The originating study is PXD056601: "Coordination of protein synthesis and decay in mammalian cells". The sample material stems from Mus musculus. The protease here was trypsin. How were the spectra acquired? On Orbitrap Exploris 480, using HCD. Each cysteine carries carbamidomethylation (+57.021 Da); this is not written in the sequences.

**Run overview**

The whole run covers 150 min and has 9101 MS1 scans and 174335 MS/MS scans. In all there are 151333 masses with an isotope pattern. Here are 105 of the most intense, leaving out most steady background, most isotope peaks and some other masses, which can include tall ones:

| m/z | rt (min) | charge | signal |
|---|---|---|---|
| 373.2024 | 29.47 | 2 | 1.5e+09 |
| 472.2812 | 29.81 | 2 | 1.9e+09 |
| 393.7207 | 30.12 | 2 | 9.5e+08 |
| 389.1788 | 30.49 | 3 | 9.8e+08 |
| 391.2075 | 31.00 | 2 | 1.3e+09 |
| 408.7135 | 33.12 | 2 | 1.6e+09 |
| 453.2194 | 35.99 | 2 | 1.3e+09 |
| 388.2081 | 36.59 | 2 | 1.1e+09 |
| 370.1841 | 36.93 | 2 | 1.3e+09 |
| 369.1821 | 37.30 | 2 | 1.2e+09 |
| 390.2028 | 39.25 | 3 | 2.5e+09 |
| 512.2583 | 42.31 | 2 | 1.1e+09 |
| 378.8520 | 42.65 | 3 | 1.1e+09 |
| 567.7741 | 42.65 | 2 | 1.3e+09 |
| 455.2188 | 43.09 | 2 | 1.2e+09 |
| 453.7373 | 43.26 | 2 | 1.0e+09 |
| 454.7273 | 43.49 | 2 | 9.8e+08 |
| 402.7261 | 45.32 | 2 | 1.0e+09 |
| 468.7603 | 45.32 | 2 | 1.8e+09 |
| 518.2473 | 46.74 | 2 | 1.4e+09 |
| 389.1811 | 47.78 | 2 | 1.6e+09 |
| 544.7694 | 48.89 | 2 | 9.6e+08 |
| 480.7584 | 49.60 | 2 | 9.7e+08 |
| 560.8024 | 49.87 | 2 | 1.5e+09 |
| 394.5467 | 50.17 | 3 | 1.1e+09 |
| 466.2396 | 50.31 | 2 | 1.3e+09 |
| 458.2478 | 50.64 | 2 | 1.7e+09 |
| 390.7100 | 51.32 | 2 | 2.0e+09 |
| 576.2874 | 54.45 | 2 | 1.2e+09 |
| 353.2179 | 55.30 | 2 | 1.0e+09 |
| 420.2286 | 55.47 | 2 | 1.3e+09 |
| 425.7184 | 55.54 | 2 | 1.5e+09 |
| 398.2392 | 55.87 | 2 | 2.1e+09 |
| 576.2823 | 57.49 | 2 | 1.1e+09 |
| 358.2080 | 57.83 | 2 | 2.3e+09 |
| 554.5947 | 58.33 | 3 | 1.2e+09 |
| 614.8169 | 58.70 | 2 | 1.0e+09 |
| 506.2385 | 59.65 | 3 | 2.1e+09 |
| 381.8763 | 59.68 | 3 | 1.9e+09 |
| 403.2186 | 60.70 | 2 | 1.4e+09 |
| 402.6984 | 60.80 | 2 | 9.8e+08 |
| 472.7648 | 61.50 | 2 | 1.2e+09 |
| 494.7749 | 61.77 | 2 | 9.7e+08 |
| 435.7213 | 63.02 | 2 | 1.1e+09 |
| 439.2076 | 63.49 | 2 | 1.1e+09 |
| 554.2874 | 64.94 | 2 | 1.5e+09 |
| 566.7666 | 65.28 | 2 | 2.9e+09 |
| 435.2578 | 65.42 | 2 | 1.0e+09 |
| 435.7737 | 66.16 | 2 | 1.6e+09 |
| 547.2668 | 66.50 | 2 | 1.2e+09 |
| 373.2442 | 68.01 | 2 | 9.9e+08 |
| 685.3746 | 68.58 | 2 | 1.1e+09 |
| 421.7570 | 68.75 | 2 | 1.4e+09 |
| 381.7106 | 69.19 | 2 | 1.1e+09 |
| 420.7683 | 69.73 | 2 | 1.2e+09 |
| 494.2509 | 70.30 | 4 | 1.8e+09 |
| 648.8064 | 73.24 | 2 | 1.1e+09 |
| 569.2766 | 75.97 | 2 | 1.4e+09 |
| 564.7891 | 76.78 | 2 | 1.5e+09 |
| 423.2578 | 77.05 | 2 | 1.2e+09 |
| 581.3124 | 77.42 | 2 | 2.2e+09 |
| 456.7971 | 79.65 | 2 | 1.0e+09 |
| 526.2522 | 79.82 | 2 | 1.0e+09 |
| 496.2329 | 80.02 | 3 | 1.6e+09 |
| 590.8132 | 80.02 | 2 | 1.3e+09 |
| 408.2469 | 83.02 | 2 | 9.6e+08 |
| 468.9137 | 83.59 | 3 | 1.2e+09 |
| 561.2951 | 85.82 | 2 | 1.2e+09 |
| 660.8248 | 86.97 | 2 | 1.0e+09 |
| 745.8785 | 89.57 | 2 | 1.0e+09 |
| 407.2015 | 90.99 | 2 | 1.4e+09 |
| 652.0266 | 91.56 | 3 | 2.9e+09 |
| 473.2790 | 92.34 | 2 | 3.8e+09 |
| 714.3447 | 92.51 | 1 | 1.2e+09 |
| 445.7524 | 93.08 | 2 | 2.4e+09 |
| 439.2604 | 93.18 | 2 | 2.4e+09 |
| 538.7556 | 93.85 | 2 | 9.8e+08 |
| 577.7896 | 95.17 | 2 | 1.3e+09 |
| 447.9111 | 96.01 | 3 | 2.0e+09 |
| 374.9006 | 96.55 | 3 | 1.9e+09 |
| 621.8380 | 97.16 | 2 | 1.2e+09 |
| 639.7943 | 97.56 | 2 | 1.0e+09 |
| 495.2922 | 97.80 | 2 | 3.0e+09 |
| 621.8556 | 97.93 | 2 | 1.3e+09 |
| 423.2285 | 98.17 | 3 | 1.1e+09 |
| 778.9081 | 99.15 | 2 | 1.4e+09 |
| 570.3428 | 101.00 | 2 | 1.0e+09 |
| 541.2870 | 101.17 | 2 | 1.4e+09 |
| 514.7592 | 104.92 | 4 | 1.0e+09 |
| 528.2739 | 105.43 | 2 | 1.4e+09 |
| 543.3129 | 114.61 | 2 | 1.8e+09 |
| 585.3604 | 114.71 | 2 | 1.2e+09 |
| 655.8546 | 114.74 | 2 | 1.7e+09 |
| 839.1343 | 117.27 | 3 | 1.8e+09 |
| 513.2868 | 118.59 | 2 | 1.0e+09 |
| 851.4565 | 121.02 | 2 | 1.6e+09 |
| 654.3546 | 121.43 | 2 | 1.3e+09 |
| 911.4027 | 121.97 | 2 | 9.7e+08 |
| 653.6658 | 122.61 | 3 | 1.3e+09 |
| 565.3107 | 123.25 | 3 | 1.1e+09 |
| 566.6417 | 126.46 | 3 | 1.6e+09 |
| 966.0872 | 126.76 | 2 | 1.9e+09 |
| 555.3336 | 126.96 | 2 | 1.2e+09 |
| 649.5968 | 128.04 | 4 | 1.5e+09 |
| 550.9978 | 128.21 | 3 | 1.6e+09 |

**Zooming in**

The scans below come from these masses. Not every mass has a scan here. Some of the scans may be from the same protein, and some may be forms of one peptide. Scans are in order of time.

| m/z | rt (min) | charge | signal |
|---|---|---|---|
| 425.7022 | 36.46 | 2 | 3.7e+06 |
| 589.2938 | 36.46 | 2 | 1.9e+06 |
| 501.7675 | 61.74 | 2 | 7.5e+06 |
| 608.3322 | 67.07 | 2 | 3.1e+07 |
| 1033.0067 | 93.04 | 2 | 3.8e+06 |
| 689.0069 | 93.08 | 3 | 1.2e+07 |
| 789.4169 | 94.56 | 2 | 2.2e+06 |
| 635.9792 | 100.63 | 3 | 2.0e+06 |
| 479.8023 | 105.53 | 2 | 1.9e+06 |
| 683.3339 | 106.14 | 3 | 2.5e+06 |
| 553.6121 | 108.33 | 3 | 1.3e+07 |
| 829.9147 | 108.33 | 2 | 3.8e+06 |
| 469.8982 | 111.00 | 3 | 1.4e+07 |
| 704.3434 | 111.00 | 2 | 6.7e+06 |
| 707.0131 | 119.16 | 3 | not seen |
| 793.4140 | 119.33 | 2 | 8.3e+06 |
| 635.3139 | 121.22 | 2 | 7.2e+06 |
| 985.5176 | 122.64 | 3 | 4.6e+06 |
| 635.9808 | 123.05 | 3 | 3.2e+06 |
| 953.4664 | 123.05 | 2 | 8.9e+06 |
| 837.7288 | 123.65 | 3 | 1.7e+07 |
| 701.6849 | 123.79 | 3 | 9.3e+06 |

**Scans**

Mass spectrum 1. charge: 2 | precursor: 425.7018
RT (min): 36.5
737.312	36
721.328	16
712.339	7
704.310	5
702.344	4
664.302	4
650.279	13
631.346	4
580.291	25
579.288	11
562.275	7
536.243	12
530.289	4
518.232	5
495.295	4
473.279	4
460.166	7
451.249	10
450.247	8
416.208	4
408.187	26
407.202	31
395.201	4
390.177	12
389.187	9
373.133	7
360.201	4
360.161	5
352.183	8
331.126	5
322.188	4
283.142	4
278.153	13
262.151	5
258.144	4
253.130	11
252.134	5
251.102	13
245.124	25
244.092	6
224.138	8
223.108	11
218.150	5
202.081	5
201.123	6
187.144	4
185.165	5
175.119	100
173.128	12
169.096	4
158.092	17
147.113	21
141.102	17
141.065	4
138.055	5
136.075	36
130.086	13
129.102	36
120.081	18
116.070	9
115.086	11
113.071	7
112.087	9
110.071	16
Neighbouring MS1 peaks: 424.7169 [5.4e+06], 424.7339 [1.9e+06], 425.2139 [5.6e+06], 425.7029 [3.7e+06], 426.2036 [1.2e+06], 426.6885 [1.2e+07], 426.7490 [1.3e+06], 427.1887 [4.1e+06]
Peptide call: LSNEEMK, 0.99
Fragment annotation: 737.312 is y6, 129.102 is y1-H2O, 147.113 is y1, 278.153 is y2, 650.279 is y5, 130.086 is y1-NH3, 173.128 is a2, 389.187 is y3-H2O, 373.133 is int(NEE), 460.166 is int(SNEE), 201.123 is b2, 331.126 is int(SNE), 518.232 is y4-H2O

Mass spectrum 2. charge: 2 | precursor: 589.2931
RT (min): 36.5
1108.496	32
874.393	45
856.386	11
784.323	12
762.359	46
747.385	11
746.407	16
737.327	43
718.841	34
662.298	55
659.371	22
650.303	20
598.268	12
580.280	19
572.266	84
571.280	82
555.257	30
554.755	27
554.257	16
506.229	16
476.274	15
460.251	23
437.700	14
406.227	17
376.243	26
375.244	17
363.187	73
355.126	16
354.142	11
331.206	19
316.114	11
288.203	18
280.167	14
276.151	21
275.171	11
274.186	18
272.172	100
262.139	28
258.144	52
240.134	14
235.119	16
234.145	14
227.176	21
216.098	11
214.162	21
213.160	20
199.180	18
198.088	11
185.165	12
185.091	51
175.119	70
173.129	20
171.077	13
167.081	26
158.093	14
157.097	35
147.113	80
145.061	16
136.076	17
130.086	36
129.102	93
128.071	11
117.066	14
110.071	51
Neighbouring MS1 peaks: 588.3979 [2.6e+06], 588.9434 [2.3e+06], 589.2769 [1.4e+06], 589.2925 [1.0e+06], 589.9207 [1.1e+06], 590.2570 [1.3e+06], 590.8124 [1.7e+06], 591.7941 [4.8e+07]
Peptide call: QSDTSGPVTASK, 0.80; alternatively another sequence or form, 0.20
Fragment annotation: 129.102 is y1-H2O, 147.113 is y1, 130.086 is y1-NH3, 659.371 is y7, 580.280 is p-H2O++, 406.227 is y4, 746.407 is y8, 234.145 is y2, 216.098 is b2, 198.088 is b2-H2O
Likely also present: GSPSLGASPHHSSTGEEK, 3+, precursor 588.94. Ions: 145.061 is b2, 650.303 is y6, 737.327 is y7, 874.393 is y8, 1108.496 is y10

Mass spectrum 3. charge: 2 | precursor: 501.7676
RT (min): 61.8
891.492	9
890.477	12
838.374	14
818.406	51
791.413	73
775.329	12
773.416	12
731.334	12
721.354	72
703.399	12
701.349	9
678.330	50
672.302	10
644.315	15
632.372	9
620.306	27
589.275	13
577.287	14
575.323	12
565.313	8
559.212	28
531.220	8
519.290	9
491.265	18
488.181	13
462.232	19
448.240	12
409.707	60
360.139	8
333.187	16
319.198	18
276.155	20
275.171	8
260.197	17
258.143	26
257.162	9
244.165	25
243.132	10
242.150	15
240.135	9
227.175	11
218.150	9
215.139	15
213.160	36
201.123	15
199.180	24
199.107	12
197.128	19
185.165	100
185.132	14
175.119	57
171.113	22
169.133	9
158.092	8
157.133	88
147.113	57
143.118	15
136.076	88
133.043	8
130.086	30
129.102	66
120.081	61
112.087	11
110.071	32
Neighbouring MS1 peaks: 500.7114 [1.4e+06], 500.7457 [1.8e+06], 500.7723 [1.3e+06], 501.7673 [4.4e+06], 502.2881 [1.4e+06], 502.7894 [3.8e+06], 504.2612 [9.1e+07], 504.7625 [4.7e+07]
Peptide call: AIPTECAIK, 0.99
Fragment annotation: 157.133 is a2, 721.354 is y6, 129.102 is y1-H2O, 409.707 is y7++, 147.113 is y1, 818.406 is y7, 130.086 is y1-NH3, 620.306 is y5, 491.265 is y4, 260.197 is y2, 488.181 is int(PTEC), 672.302 is b6, 133.043 is C(cam) immonium

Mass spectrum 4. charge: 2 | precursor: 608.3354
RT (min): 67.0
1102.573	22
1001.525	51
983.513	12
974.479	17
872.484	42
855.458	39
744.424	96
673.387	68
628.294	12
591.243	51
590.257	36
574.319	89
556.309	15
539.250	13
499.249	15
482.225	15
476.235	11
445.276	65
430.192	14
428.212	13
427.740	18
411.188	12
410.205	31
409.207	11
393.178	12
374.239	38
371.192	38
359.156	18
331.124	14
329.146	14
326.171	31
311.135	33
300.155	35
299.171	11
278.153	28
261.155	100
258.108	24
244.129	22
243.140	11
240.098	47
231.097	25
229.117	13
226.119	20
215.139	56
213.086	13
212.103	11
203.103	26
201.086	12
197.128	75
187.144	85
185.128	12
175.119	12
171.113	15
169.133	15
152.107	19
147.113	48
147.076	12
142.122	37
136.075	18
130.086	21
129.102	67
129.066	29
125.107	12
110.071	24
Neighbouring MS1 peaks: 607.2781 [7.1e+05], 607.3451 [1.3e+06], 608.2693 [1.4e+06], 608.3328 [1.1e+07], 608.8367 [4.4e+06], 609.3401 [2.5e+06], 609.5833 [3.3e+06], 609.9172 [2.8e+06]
Peptide call: LTEQAVEAINK, 0.99
Fragment annotation: 261.155 is y2, 744.424 is y7, 574.319 is y5, 187.144 is a2, 197.128 is b2-H2O, 673.387 is y6, 129.102 is y1-H2O, 445.276 is y4, 215.139 is b2, 1001.525 is y9, 147.113 is y1, 240.098 is int(EQ-H2O), 872.484 is y8, 855.458 is y8-NH3, 374.239 is y3, 371.192 is int(AVEA), 300.155 is int(AVE), 311.135 is int(EQA-H2O), 326.171 is b3-H2O, 203.103 is int(TE-CO), 231.097 is int(TE), 258.108 is int(EQ), 1102.573 is y10, 244.129 is y2-NH3, 130.086 is y1-NH3, 359.156 is int(TEQ), 427.740 is y8-H2O++, 556.309 is y5-H2O, 171.113 is int(AV), 430.192 is int(TEQA), 329.146 is int(EQA), 428.212 is int(EQAV), 229.117 is int(VE), 213.086 is int(TE-H2O), 185.128 is int(AI), 201.086 is int(EA), 983.513 is y9-H2O, 299.171 is int(QAV)

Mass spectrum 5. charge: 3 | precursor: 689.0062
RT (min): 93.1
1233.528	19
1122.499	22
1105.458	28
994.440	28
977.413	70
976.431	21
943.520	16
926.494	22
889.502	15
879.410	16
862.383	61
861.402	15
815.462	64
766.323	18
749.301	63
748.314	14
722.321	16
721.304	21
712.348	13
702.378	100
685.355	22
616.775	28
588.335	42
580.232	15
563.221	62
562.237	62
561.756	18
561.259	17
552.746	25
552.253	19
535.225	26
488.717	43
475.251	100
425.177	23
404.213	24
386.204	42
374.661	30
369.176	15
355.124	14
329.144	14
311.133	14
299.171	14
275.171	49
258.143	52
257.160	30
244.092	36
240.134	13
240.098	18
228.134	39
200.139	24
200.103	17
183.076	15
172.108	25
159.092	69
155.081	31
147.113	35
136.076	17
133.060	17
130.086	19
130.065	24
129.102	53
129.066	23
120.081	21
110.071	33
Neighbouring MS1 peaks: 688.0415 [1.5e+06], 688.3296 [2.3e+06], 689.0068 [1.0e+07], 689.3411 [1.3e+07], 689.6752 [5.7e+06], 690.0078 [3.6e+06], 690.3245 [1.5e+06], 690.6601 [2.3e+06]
Peptide call: QAQDHWLDQQLNIAEQK, 0.99
Fragment annotation: 475.251 is y4, 702.378 is y6, 977.413 is b8-NH3, 159.092 is W immonium, 815.462 is y7, 749.301 is b6-NH3, 562.237 is b5-H2O, 563.221 is b5-NH3, 862.383 is b7-NH3, 129.102 is y1-H2O, 258.143 is y2-NH3, 275.171 is y2, 488.717 is b8-H2O++, 588.335 is y5, 386.204 is y3-H2O, 228.134 is int(LN), 244.092 is int(QD), 147.113 is y1, 110.071 is H immonium, 257.160 is y2-H2O, 374.661 is b6-H2O++, 994.440 is b8, 616.775 is b10-H2O++, 172.108 is a2, 552.746 is b9-H2O++, 200.139 is int(LN-CO), 404.213 is y3, 425.177 is b4-H2O, 1122.499 is b9, 685.355 is y6-NH3, 926.494 is y8-NH3, 976.431 is b8-H2O, 552.253 is int(DHWL), 130.086 is y1-NH3, 1233.528 is b10-NH3, 561.756 is b9++, 766.323 is b6, 200.103 is b2, 943.520 is y8, 879.410 is b7, 861.402 is b7-H2O, 183.076 is b2-NH3, 748.314 is b6-H2O, 299.171 is int(NIA), 311.133 is b3-NH3, 329.144 is int(AEQ)

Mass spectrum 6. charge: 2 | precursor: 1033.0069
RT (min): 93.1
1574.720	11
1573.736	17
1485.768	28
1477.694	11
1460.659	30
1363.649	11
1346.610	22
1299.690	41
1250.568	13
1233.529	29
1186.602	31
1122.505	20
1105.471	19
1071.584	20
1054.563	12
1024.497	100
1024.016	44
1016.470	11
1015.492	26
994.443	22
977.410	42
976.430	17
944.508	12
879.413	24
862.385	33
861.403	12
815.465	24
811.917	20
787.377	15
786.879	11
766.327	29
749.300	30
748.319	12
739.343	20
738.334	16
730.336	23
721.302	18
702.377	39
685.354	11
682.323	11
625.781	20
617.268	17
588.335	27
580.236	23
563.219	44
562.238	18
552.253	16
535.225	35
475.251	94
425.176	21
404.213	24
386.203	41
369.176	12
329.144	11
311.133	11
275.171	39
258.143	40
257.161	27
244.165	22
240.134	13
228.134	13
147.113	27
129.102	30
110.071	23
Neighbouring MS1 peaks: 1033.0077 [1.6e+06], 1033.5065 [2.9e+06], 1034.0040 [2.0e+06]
The same neutral mass as scan 5, in a different charge state and at about the same time. Recurring here: scan 5's b9, y1, y2, y3, y4, y5, y6 and y7.
Peptide call: QAQDHWLDQQLNIAEQK, 0.99
Fragment annotation: 1024.497 is p-NH3++, 475.251 is y4, 563.219 is b5-NH3, 1024.016 is p-H2O++, 977.410 is b8-NH3, 1299.690 is y11, 386.203 is y3-H2O, 258.143 is y2-NH3, 702.377 is y6, 275.171 is y2, 862.385 is b7-NH3, 1186.602 is y10, 129.102 is y1-H2O, 1460.659 is b12-NH3, 749.300 is b6-NH3, 766.327 is b6, 1233.529 is b10-NH3, 1485.768 is y12, 588.335 is y5, 147.113 is y1, 257.161 is y2-H2O, 404.213 is y3, 879.413 is b7, 815.465 is y7, 110.071 is H immonium, 730.336 is b12-H2O++, 1346.610 is b11-NH3, 994.443 is b8, 425.176 is b4-H2O, 1122.505 is b9, 625.781 is b10++, 739.343 is b12++, 1071.584 is y9, 811.917 is y13++, 1105.471 is b9-NH3, 562.238 is b5-H2O, 1573.736 is b13-NH3, 617.268 is b10-NH3++, 976.430 is b8-H2O, 738.334 is a6, 552.253 is int(DHWL), 787.377 is b13-NH3++, 228.134 is int(LN), 1250.568 is b10, 1054.563 is y9-NH3, 748.319 is b6-H2O, 861.403 is b7-H2O, 682.323 is b11++, 329.144 is int(AEQ), 311.133 is b3-NH3, 685.354 is y6-NH3, 786.879 is b13-H2O++, 1363.649 is b11, 1477.694 is b12

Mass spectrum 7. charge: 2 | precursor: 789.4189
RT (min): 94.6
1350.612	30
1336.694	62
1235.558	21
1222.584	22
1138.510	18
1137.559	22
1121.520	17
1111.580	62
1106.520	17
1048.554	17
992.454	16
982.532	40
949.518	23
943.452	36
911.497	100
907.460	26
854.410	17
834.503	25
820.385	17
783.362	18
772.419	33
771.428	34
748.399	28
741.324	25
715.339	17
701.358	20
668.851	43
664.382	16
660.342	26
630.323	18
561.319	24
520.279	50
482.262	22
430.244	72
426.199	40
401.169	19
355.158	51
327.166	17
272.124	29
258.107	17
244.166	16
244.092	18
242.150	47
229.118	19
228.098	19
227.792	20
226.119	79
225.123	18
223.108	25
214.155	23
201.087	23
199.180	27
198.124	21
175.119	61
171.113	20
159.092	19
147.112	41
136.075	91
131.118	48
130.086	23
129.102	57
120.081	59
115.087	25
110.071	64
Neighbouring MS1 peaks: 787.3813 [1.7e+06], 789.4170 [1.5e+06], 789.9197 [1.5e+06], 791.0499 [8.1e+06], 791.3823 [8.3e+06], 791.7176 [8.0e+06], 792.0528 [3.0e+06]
Peptide call: LQPQEAPLAAEPWK, 0.99
Fragment annotation: 911.497 is y8, 430.244 is y3, 1111.580 is y10, 1336.694 is y12, 129.102 is y1-H2O, 355.158 is int(PQE), 242.150 is b2, 668.851 is y12++, 147.112 is y1, 982.532 is y9, 426.199 is int(PQEA), 272.124 is int(AAE), 660.342 is y12-NH3++, 214.155 is a2, 130.086 is y1-NH3, 482.262 is int(PLAAE), 701.358 is y6, 159.092 is W immonium, 225.123 is b2-NH3, 630.323 is y5

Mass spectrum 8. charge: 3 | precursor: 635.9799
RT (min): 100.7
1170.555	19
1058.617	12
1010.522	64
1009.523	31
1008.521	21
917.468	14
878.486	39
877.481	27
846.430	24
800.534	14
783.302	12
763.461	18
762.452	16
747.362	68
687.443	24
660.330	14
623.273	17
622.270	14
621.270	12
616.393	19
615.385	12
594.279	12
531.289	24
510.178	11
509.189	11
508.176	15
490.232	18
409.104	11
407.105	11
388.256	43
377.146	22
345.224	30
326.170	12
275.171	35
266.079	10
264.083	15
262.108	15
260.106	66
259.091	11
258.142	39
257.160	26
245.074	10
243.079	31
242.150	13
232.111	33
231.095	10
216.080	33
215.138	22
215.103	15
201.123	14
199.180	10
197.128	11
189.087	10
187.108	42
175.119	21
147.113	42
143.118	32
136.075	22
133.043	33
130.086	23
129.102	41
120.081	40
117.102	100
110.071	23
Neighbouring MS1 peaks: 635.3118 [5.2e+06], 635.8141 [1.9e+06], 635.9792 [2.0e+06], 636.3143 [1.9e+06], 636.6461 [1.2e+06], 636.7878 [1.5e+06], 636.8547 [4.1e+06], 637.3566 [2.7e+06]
Peptide call: EITELATCAAVSEADIGR, 0.90
Fragment annotation: 747.362 is y7, 133.043 is C(cam) immonium, 345.224 is y3, 846.430 is y8, 531.289 is y5, 215.138 is a2, 175.119 is y1, 917.468 is y9, 660.330 is y6, 326.170 is b3-H2O

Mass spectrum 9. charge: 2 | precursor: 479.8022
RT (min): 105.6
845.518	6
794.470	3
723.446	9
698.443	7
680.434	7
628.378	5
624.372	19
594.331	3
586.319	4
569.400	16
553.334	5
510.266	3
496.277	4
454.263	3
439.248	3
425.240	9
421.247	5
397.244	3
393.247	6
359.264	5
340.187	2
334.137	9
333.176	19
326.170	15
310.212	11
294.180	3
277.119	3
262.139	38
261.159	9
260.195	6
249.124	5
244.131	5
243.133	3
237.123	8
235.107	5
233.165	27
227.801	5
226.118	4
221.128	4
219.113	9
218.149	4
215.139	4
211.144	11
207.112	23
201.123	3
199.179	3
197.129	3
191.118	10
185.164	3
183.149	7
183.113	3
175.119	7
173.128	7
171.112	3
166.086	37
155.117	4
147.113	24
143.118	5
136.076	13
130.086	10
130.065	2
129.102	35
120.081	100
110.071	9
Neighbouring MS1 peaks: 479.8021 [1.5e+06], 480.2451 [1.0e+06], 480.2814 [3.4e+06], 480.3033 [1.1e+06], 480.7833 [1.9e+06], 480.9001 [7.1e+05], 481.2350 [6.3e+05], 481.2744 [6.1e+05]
Peptide call: LFEPLVIK, 0.99
Fragment annotation: 120.081 is F immonium, 129.102 is y1-H2O, 233.165 is a2, 147.113 is y1, 569.400 is y5, 310.212 is int(PLV), 130.086 is y1-NH3, 261.159 is b2, 698.443 is y6, 680.434 is y6-H2O, 260.195 is y2, 845.518 is y7, 359.264 is y3, 794.470 is b7-H2O, 340.187 is int(EPL)

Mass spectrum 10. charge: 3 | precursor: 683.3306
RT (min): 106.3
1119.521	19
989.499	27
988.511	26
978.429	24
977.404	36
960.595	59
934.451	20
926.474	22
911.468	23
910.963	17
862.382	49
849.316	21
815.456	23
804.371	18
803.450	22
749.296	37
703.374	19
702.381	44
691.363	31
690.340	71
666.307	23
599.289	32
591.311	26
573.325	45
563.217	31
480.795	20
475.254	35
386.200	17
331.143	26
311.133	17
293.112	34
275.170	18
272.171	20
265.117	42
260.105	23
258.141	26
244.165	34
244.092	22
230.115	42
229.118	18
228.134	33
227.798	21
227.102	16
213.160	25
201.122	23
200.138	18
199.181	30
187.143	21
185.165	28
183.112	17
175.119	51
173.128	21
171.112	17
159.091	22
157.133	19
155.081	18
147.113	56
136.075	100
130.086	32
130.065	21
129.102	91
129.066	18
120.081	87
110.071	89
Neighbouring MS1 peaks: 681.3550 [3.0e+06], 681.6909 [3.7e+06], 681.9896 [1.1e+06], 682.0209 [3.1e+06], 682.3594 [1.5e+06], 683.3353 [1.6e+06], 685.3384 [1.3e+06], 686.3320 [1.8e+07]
Against scan 5, this peptide measures about 17.03 Da lighter. The peaks in common include scan 5's y1, y2, y4, y6 and y7. Shifted by that mass: scan 5's b6 to 749.296, b7 to 862.382, b8 to 977.404.
Peptide call: [Gln->pyro-Glu]-QAQDHWLDQQLNIAEQK, 0.99
Fragment annotation: 129.102 is y1-H2O, 110.071 is H immonium, 147.113 is y1, 862.382 is b7, 702.381 is y6, 749.296 is b6, 977.404 is b8, 475.254 is y4, 130.086 is y1-NH3, 563.217 is b5, 258.141 is y2-NH3, 815.456 is y7, 159.091 is W immonium, 275.170 is y2, 155.081 is a2, 311.133 is b3, 386.200 is y3-H2O

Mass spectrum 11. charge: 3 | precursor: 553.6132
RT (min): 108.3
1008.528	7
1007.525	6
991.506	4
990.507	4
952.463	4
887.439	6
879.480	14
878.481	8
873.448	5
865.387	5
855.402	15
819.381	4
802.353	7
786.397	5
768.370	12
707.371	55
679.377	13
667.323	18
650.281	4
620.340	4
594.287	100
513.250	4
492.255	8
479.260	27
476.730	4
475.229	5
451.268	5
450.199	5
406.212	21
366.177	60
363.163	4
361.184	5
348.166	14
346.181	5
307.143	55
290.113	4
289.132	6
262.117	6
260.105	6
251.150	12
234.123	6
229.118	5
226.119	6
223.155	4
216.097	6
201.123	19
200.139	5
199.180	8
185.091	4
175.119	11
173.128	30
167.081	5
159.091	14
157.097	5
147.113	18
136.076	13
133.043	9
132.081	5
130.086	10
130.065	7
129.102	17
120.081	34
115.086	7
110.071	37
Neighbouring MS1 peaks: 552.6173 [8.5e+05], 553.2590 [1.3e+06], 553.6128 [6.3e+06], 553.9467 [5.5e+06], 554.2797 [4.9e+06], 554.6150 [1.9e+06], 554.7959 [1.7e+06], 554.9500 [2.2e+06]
Peptide call: DIHLDLPSTNFVCK, 0.99
Fragment annotation: 594.287 is b5, 366.177 is b3, 707.371 is b6, 307.143 is y2, 110.071 is H immonium, 120.081 is F immonium, 479.260 is b4, 406.212 is y3, 201.123 is a2, 667.323 is y5, 147.113 is y1, 129.102 is y1-H2O, 855.402 is y7, 348.166 is b3-H2O, 679.377 is a6, 768.370 is y6, 251.150 is int(IH), 130.086 is y1-NH3, 133.043 is C(cam) immonium, 289.132 is y2-H2O, 262.117 is int(NF), 216.097 is int(TN), 234.123 is int(NF-CO), 260.105 is int(VC), 361.184 is int(NFV), 451.268 is a4, 167.081 is int(PS-H2O), 157.097 is int(PS-CO), 229.118 is b2, 873.448 is b8-H2O, 450.199 is int(STNF), 363.163 is int(TNF), 223.155 is int(IH-CO), 185.091 is int(PS), 476.730 is y8++, 952.463 is y8, 290.113 is y2-NH3

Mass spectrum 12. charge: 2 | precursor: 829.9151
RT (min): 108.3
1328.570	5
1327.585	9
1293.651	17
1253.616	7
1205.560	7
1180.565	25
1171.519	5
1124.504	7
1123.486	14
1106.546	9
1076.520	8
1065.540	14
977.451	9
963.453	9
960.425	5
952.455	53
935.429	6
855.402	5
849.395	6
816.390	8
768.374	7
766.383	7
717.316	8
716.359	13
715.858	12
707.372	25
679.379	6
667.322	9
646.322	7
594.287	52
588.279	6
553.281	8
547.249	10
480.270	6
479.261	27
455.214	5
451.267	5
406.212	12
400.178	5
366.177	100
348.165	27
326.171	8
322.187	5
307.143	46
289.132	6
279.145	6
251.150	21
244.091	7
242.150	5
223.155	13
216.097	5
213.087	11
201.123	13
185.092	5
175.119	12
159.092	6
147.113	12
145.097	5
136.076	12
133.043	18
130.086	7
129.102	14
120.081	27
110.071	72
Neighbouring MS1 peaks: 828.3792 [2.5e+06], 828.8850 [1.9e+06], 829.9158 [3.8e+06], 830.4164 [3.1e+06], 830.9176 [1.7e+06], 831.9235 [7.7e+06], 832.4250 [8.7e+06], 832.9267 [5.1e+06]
Same neutral mass as scan 11, at another charge and at about the same time. The peaks in common include scan 11's b6, y1, y2, y3, y5, y6, y7 and y8.
Peptide call: DIHLDLPSTNFVCK, 0.99
Fragment annotation: 366.177 is b3, 110.071 is H immonium, 952.455 is y8, 594.287 is b5, 307.143 is y2, 120.081 is F immonium, 348.165 is b3-H2O, 479.261 is b4, 1180.565 is y10, 707.372 is b6, 251.150 is int(IH), 133.043 is C(cam) immonium, 1293.651 is y11, 129.102 is y1-H2O, 1065.540 is y9, 201.123 is a2, 716.359 is y12++ isotope, 223.155 is int(IH-CO), 406.212 is y3, 147.113 is y1, 715.858 is y12++, 547.249 is int(PSTNF), 1106.546 is b10, 667.322 is y5, 553.281 is y4, 326.171 is int(DLP), 768.374 is y6, 1253.616 is b11, 646.322 is int(PSTNFV), 130.086 is y1-NH3, 289.132 is y2-H2O, 679.379 is a6, 935.429 is y8-NH3, 855.402 is y7, 451.267 is a4, 185.092 is int(PS), 216.097 is int(TN)

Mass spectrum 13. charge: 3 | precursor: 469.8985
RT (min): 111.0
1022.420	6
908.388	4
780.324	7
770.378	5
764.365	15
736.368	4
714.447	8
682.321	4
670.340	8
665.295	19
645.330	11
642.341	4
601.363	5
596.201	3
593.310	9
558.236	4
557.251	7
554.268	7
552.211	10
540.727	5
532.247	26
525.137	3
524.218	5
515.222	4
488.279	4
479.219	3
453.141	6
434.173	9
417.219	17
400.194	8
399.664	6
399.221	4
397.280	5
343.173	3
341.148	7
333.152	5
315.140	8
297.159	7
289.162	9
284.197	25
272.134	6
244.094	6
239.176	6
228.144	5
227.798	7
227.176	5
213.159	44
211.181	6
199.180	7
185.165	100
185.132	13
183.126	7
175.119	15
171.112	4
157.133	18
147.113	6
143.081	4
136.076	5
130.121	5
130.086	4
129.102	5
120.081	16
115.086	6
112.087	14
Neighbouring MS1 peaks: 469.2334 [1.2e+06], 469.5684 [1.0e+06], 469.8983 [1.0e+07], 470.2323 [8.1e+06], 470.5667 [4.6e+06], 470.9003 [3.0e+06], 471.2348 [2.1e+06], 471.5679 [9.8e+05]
Peptide call: LVAIVDVIDQNR, carrying an iron(III) ion in place of three protons (+52.911 Da) at an undetermined site, 0.90
Fragment annotation: 185.165 is a2, 213.159 is b2, 532.247 is y4, 284.197 is b3, 417.219 is y3, 175.119 is y1, 112.087 is R-NH3 immonium, 645.330 is y5, 289.162 is y2, 400.194 is y3-NH3, 272.134 is y2-NH3, 244.094 is int(DQ), 397.280 is b4, 515.222 is y4-NH3, 171.112 is int(VA)

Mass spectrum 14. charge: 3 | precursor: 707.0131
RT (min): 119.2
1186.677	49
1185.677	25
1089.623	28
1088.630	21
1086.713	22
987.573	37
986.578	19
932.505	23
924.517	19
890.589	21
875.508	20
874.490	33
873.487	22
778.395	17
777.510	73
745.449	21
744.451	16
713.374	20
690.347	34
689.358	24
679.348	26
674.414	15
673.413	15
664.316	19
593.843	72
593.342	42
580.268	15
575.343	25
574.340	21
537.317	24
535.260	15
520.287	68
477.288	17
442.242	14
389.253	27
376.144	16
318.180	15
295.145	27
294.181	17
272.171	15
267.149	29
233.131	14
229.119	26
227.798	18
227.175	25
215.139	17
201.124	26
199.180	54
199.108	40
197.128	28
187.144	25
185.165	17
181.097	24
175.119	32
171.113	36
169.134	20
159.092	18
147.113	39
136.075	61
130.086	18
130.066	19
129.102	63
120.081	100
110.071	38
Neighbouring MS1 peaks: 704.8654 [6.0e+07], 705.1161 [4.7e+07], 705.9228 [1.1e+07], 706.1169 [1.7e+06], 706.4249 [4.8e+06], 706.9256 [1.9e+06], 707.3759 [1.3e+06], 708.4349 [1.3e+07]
Peptide call: FFVLCGDLVHAM[Oxidation]PGTPWR, 0.60; alternatively another sequence or form, 0.40
Fragment annotation: 120.081 is F immonium, 110.071 is H immonium, 175.119 is y1, 267.149 is a2, 295.145 is b2, 713.374 is y6, 159.092 is W immonium

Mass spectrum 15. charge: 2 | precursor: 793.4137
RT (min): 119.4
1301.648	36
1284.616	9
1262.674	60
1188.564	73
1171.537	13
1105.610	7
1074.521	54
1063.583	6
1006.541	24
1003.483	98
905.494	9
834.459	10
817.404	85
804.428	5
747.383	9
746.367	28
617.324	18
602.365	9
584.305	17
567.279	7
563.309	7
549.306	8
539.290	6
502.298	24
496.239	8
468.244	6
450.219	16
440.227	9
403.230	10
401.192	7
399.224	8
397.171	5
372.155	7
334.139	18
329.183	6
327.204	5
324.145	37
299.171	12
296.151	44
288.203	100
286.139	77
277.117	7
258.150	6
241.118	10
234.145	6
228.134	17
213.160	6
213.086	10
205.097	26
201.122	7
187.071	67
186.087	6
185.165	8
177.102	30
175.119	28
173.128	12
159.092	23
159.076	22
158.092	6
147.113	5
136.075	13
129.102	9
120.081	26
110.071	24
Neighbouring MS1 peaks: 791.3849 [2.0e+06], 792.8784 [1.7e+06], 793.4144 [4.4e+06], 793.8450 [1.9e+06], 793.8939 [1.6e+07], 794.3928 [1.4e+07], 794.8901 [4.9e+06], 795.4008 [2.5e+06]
Peptide call: GFEFVTASALISESK, 0.90
Fragment annotation: 177.102 is a2, 120.081 is F immonium, 205.097 is b2, 1006.541 is y10, 334.139 is b3, 450.219 is y4, 834.459 is y8, 129.102 is y1-H2O, 905.494 is y9, 1105.610 is y11, 563.309 is y5, 234.145 is y2, 147.113 is y1

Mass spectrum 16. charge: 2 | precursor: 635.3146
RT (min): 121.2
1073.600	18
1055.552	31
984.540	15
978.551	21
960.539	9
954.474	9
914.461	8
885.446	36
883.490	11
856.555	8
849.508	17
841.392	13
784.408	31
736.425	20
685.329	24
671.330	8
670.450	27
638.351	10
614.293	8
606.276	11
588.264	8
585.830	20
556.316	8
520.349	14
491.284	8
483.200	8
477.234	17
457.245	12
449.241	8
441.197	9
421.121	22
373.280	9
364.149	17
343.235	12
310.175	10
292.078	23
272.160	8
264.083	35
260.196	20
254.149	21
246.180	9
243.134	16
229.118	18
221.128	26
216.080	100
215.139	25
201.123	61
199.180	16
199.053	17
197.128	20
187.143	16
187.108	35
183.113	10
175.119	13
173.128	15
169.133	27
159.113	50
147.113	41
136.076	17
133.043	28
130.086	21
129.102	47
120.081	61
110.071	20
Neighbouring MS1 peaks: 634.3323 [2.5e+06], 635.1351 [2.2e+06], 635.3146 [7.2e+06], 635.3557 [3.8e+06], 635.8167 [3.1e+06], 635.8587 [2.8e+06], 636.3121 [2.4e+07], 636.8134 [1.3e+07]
Peptide call: CMQ[Deamidated]LTDFILK, 0.99
Fragment annotation: 120.081 is F immonium, 129.102 is y1-H2O, 147.113 is y1, 264.083 is a2, 133.043 is a1, 292.078 is b2, 421.121 is b3, 978.551 is y8, 130.086 is y1-NH3, 736.425 is y6, 260.196 is y2, 364.149 is int(TDF), 477.234 is int(LTDF), 849.508 is y7, 520.349 is y4, 960.539 is y8-H2O, 373.280 is y3

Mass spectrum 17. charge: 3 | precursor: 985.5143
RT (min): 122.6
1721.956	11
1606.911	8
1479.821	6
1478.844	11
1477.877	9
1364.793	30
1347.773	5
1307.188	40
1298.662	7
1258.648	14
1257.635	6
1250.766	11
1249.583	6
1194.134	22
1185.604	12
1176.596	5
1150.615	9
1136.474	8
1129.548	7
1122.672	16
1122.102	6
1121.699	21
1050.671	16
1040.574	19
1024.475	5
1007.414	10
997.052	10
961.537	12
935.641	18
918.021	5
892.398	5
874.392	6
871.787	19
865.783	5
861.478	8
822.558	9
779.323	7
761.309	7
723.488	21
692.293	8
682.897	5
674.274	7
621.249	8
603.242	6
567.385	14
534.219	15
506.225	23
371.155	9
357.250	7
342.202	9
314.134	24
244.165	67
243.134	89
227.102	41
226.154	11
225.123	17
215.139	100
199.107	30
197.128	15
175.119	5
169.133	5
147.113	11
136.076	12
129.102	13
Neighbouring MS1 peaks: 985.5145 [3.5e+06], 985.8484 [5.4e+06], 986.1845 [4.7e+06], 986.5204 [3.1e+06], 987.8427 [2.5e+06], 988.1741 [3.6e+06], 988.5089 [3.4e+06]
Peptide call: EIVPESGYSASIDEINEADLVRPLLPK, 0.99
Fragment annotation: 215.139 is a2, 243.134 is b2, 244.165 is y2, 227.102 is int(PE), 1307.188 is y24++, 1364.793 is y12, 199.107 is int(PE-CO), 314.134 is int(PES), 1194.134 is y22++, 723.488 is y6, 1121.699 is y10, 871.787 is y24+++, 1040.574 is y19++, 935.641 is y8, 225.123 is b2-H2O, 1050.671 is y9, 534.219 is int(PESGY), 197.128 is int(VP), 1258.648 is y23++, 567.385 is y5, 129.102 is y1-H2O, 961.537 is y17++, 1185.604 is y22-NH3++, 136.076 is Y immonium, 1721.956 is y15, 226.154 is y2-H2O, 147.113 is y1, 997.052 is y18++, 822.558 is y7, 1150.615 is y21++, 1477.877 is y13, 342.202 is b3, 371.155 is int(PESG), 1606.911 is y14, 861.478 is y15++, 621.249 is int(PESGYS), 357.250 is y3, 1298.662 is y24-NH3++, 1122.102 is y20++, 1347.773 is y12-NH3, 682.897 is y12++, 169.133 is int(VP-CO), 918.021 is y16++

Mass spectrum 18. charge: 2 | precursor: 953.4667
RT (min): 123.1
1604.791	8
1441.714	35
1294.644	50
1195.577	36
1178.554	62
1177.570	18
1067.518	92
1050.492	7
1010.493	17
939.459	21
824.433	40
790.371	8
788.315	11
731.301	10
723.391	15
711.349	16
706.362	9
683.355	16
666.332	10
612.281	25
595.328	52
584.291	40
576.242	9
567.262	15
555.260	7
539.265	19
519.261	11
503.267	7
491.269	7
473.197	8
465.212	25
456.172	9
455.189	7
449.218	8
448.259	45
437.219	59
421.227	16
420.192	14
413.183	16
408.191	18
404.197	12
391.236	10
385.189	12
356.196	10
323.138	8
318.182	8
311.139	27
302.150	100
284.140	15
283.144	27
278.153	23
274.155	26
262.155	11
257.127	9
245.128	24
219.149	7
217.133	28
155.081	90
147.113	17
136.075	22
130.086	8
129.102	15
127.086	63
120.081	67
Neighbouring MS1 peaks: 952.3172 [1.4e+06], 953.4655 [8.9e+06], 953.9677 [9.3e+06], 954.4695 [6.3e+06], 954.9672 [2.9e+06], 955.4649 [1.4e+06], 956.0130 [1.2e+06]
Peptide call: GPFYFVQGADTQFGLMK, 0.99
Fragment annotation: 302.150 is b3, 1067.518 is y10, 155.081 is b2, 120.081 is F immonium, 127.086 is a2, 1178.554 is y11-NH3, 437.219 is a4, 595.328 is y5, 1294.644 is y12, 448.259 is y4, 824.433 is y7, 1195.577 is y11, 1441.714 is y13, 217.133 is int(PF-CO), 311.139 is int(FY), 283.144 is int(FY-CO), 274.155 is a3, 465.212 is b4, 612.281 is b5, 245.128 is int(PF), 278.153 is y2, 136.075 is Y immonium, 939.459 is y8, 408.191 is int(PFY), 1177.570 is y11-H2O, 147.113 is y1, 1010.493 is y9, 711.349 is b6, 683.355 is a6, 129.102 is y1-H2O, 284.140 is b3-H2O, 723.391 is y6, 391.236 is y3, 706.362 is y6-NH3, 130.086 is y1-NH3, 449.218 is int(FGLM), 318.182 is int(FGL), 555.260 is int(PFYF), 1050.492 is y10-NH3

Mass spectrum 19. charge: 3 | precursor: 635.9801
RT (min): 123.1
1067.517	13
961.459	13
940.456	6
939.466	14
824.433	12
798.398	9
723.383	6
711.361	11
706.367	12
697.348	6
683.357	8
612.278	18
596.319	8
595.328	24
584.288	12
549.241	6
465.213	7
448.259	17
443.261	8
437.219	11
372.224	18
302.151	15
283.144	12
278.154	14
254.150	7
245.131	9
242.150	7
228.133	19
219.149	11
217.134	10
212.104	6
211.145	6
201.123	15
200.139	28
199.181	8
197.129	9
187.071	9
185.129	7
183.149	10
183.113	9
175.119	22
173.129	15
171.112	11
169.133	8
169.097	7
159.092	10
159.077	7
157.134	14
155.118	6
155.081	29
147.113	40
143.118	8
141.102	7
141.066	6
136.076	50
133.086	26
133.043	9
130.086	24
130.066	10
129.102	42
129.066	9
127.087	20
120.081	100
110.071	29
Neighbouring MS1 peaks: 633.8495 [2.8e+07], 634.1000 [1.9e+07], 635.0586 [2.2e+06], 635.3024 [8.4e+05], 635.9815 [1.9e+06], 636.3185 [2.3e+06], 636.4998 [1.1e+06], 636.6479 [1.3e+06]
The same neutral mass as scan 18, in a different charge state and at about the same time. Shared peaks include scan 18's y1, y2, y4, y5, y6, y7, y8 and y10.
Peptide call: GPFYFVQGADTQFGLMK, 0.99
Fragment annotation: 120.081 is F immonium, 136.076 is Y immonium, 129.102 is y1-H2O, 147.113 is y1, 155.081 is b2, 200.139 is int(VQ-CO), 130.086 is y1-NH3, 595.328 is y5, 127.087 is a2, 228.133 is int(VQ), 612.278 is b5, 448.259 is y4, 302.151 is b3, 939.466 is y8, 278.154 is y2, 1067.517 is y10, 584.288 is a5, 824.433 is y7, 706.367 is y6-NH3, 171.112 is int(GL), 437.219 is a4, 217.134 is int(PF-CO), 187.071 is int(AD), 129.066 is int(GA), 245.131 is int(PF), 143.118 is int(GL-CO), 465.213 is b4, 159.077 is int(AD-CO), 723.383 is y6

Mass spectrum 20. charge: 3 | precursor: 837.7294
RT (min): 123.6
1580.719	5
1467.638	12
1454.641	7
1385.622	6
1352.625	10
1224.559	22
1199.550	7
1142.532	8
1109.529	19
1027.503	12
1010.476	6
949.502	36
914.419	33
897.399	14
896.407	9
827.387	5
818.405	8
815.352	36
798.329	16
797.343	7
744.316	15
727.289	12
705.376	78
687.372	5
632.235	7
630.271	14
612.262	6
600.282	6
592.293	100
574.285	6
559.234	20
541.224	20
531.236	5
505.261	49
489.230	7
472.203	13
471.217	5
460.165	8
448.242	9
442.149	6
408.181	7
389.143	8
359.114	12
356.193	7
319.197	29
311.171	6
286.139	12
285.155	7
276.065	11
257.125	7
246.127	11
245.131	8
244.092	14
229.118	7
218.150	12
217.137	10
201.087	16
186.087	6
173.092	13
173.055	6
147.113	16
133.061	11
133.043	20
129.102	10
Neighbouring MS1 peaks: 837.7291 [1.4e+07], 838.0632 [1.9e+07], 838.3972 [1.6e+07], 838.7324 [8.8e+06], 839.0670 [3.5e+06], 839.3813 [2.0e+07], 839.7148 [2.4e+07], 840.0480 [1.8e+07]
Peptide call: no peptide assigned
Seems to contain ions of: AEGSDVANAVLDGADCIM[Oxidation]LSGETAK, 3+, precursor 837.39. Ions: 147.113 is y1, 201.087 is b2, 218.150 is y2, 319.197 is y3, 448.242 is y4, 460.165 is b5, 505.261 is y5, 559.234 is b6, 592.293 is y6, 630.271 is b7, 705.376 is y7, 744.316 is b8, 815.352 is b9, 914.419 is b10, 1027.503 is b11, 1142.532 is b12, 1199.550 is b13, 1385.622 is b15

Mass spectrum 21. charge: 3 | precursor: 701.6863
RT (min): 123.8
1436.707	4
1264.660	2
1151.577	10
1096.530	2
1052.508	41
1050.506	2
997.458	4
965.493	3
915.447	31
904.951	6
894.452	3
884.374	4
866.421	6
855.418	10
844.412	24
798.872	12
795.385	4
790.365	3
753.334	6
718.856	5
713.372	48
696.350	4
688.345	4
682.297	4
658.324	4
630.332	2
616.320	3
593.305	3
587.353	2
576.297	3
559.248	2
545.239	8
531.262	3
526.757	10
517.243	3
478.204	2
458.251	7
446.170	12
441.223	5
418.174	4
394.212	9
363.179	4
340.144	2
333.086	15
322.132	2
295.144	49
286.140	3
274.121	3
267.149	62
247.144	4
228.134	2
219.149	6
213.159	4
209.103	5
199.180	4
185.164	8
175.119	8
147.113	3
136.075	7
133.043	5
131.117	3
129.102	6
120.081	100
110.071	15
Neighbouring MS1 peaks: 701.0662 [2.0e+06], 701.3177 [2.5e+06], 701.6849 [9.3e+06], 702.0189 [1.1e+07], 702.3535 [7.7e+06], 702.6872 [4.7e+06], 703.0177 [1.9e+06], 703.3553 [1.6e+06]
Peptide call: FFVLCGDLVHAMPGTPWR, 0.90
Fragment annotation: 120.081 is F immonium, 267.149 is a2, 295.144 is b2, 713.372 is y6, 1052.508 is y9, 915.447 is y8, 844.412 is y7, 333.086 is int(CGD), 110.071 is H immonium, 446.170 is int(LCGD), 798.872 is y14++, 526.757 is y9++, 1151.577 is y10, 855.418 is y15++, 394.212 is b3, 175.119 is y1, 185.164 is int(VL-CO), 458.251 is y3, 904.951 is y16++, 219.149 is int(FV-CO), 718.856 is y13++, 209.103 is int(HA), 133.043 is C(cam) immonium, 441.223 is y3-NH3, 1436.707 is y13, 247.144 is int(FV), 213.159 is int(VL), 696.350 is y6-NH3, 616.320 is y5, 274.121 is int(LC), 286.140 is int(GDL), 576.297 is y10++, 790.365 is y14-NH3++, 1264.660 is y11, 340.144 is int(HAM)

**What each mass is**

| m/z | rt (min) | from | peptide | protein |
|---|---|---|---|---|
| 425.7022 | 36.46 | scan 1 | LSNEEMK | Riok3 |
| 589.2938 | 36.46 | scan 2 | QSDTSGPVTASK (uncertain) | Htt, if the peptide is right |
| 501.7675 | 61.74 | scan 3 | AIPTECAIK | Riok3 |
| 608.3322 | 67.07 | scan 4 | LTEQAVEAINK | Cpped1 |
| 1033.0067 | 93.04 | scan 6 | QAQDHWLDQQLNIAEQK | Cpped1 |
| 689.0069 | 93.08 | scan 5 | QAQDHWLDQQLNIAEQK | Cpped1 |
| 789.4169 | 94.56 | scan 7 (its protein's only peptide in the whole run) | LQPQEAPLAAEPWK | Nfkbia (rests on one peptide) |
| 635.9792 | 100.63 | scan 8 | EITELATCAAVSEADIGR | Son |
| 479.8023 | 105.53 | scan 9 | LFEPLVIK | Htt |
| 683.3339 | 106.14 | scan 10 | [Gln->pyro-Glu]-QAQDHWLDQQLNIAEQK | Cpped1 |
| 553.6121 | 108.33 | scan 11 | DIHLDLPSTNFVCK | Son |
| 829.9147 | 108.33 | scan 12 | DIHLDLPSTNFVCK | Son |
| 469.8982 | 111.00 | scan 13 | LVAIVDVIDQNR with an iron(III) ion in place of three protons (+52.911 Da); the site is not settled | Rpl14 |
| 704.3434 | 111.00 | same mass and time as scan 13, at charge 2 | LVAIVDVIDQNR plus an iron(III) ion in place of three protons (+52.911 Da), site not determined | Rpl14 |
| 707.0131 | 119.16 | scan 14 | FFVLCGDLVHAM[Oxidation]PGTPWR (uncertain) | Cpped1, if the peptide is right |
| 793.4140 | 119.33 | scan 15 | GFEFVTASALISESK | Son |
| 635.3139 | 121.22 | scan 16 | CMQ[Deamidated]LTDFILK | Rpl14 |
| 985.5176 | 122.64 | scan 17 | EIVPESGYSASIDEINEADLVRPLLPK | Son |
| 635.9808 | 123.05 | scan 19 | GPFYFVQGADTQFGLMK | Cpped1 |
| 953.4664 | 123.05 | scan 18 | GPFYFVQGADTQFGLMK | Cpped1 |
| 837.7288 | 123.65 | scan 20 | unknown | - |
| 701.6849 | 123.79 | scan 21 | FFVLCGDLVHAMPGTPWR | Cpped1 |

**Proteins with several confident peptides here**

- Scans 1 and 3: 2 peptides of Serine/threonine-protein kinase RIO3 (Riok3, Q9DBU3). These scans cover residues 282-290 and 377-383 of its 519 residues.
- Scans 4, 5, 6, 10, 18, 19 and 21: 4 peptides of Serine/threonine-protein phosphatase CPPED1 (Cpped1, Q8BFS6). These scans cover residues 31-47, 67-77, 84-101 and 179-195 of its 312 residues. Scan 14 may belong here too.
- Scans 8, 11, 12, 15 and 17: 4 peptides of Protein SON (Son, Q9QX47). These scans cover residues 1603-1620, 1638-1652, 1690-1703 and 1739-1765 of its 2444 residues.
- Scans 13 and 16: 2 peptides of Large ribosomal subunit protein eL14 (Rpl14, Q9CR57). These scans cover residues 24-35 and 54-63 of its 217 residues.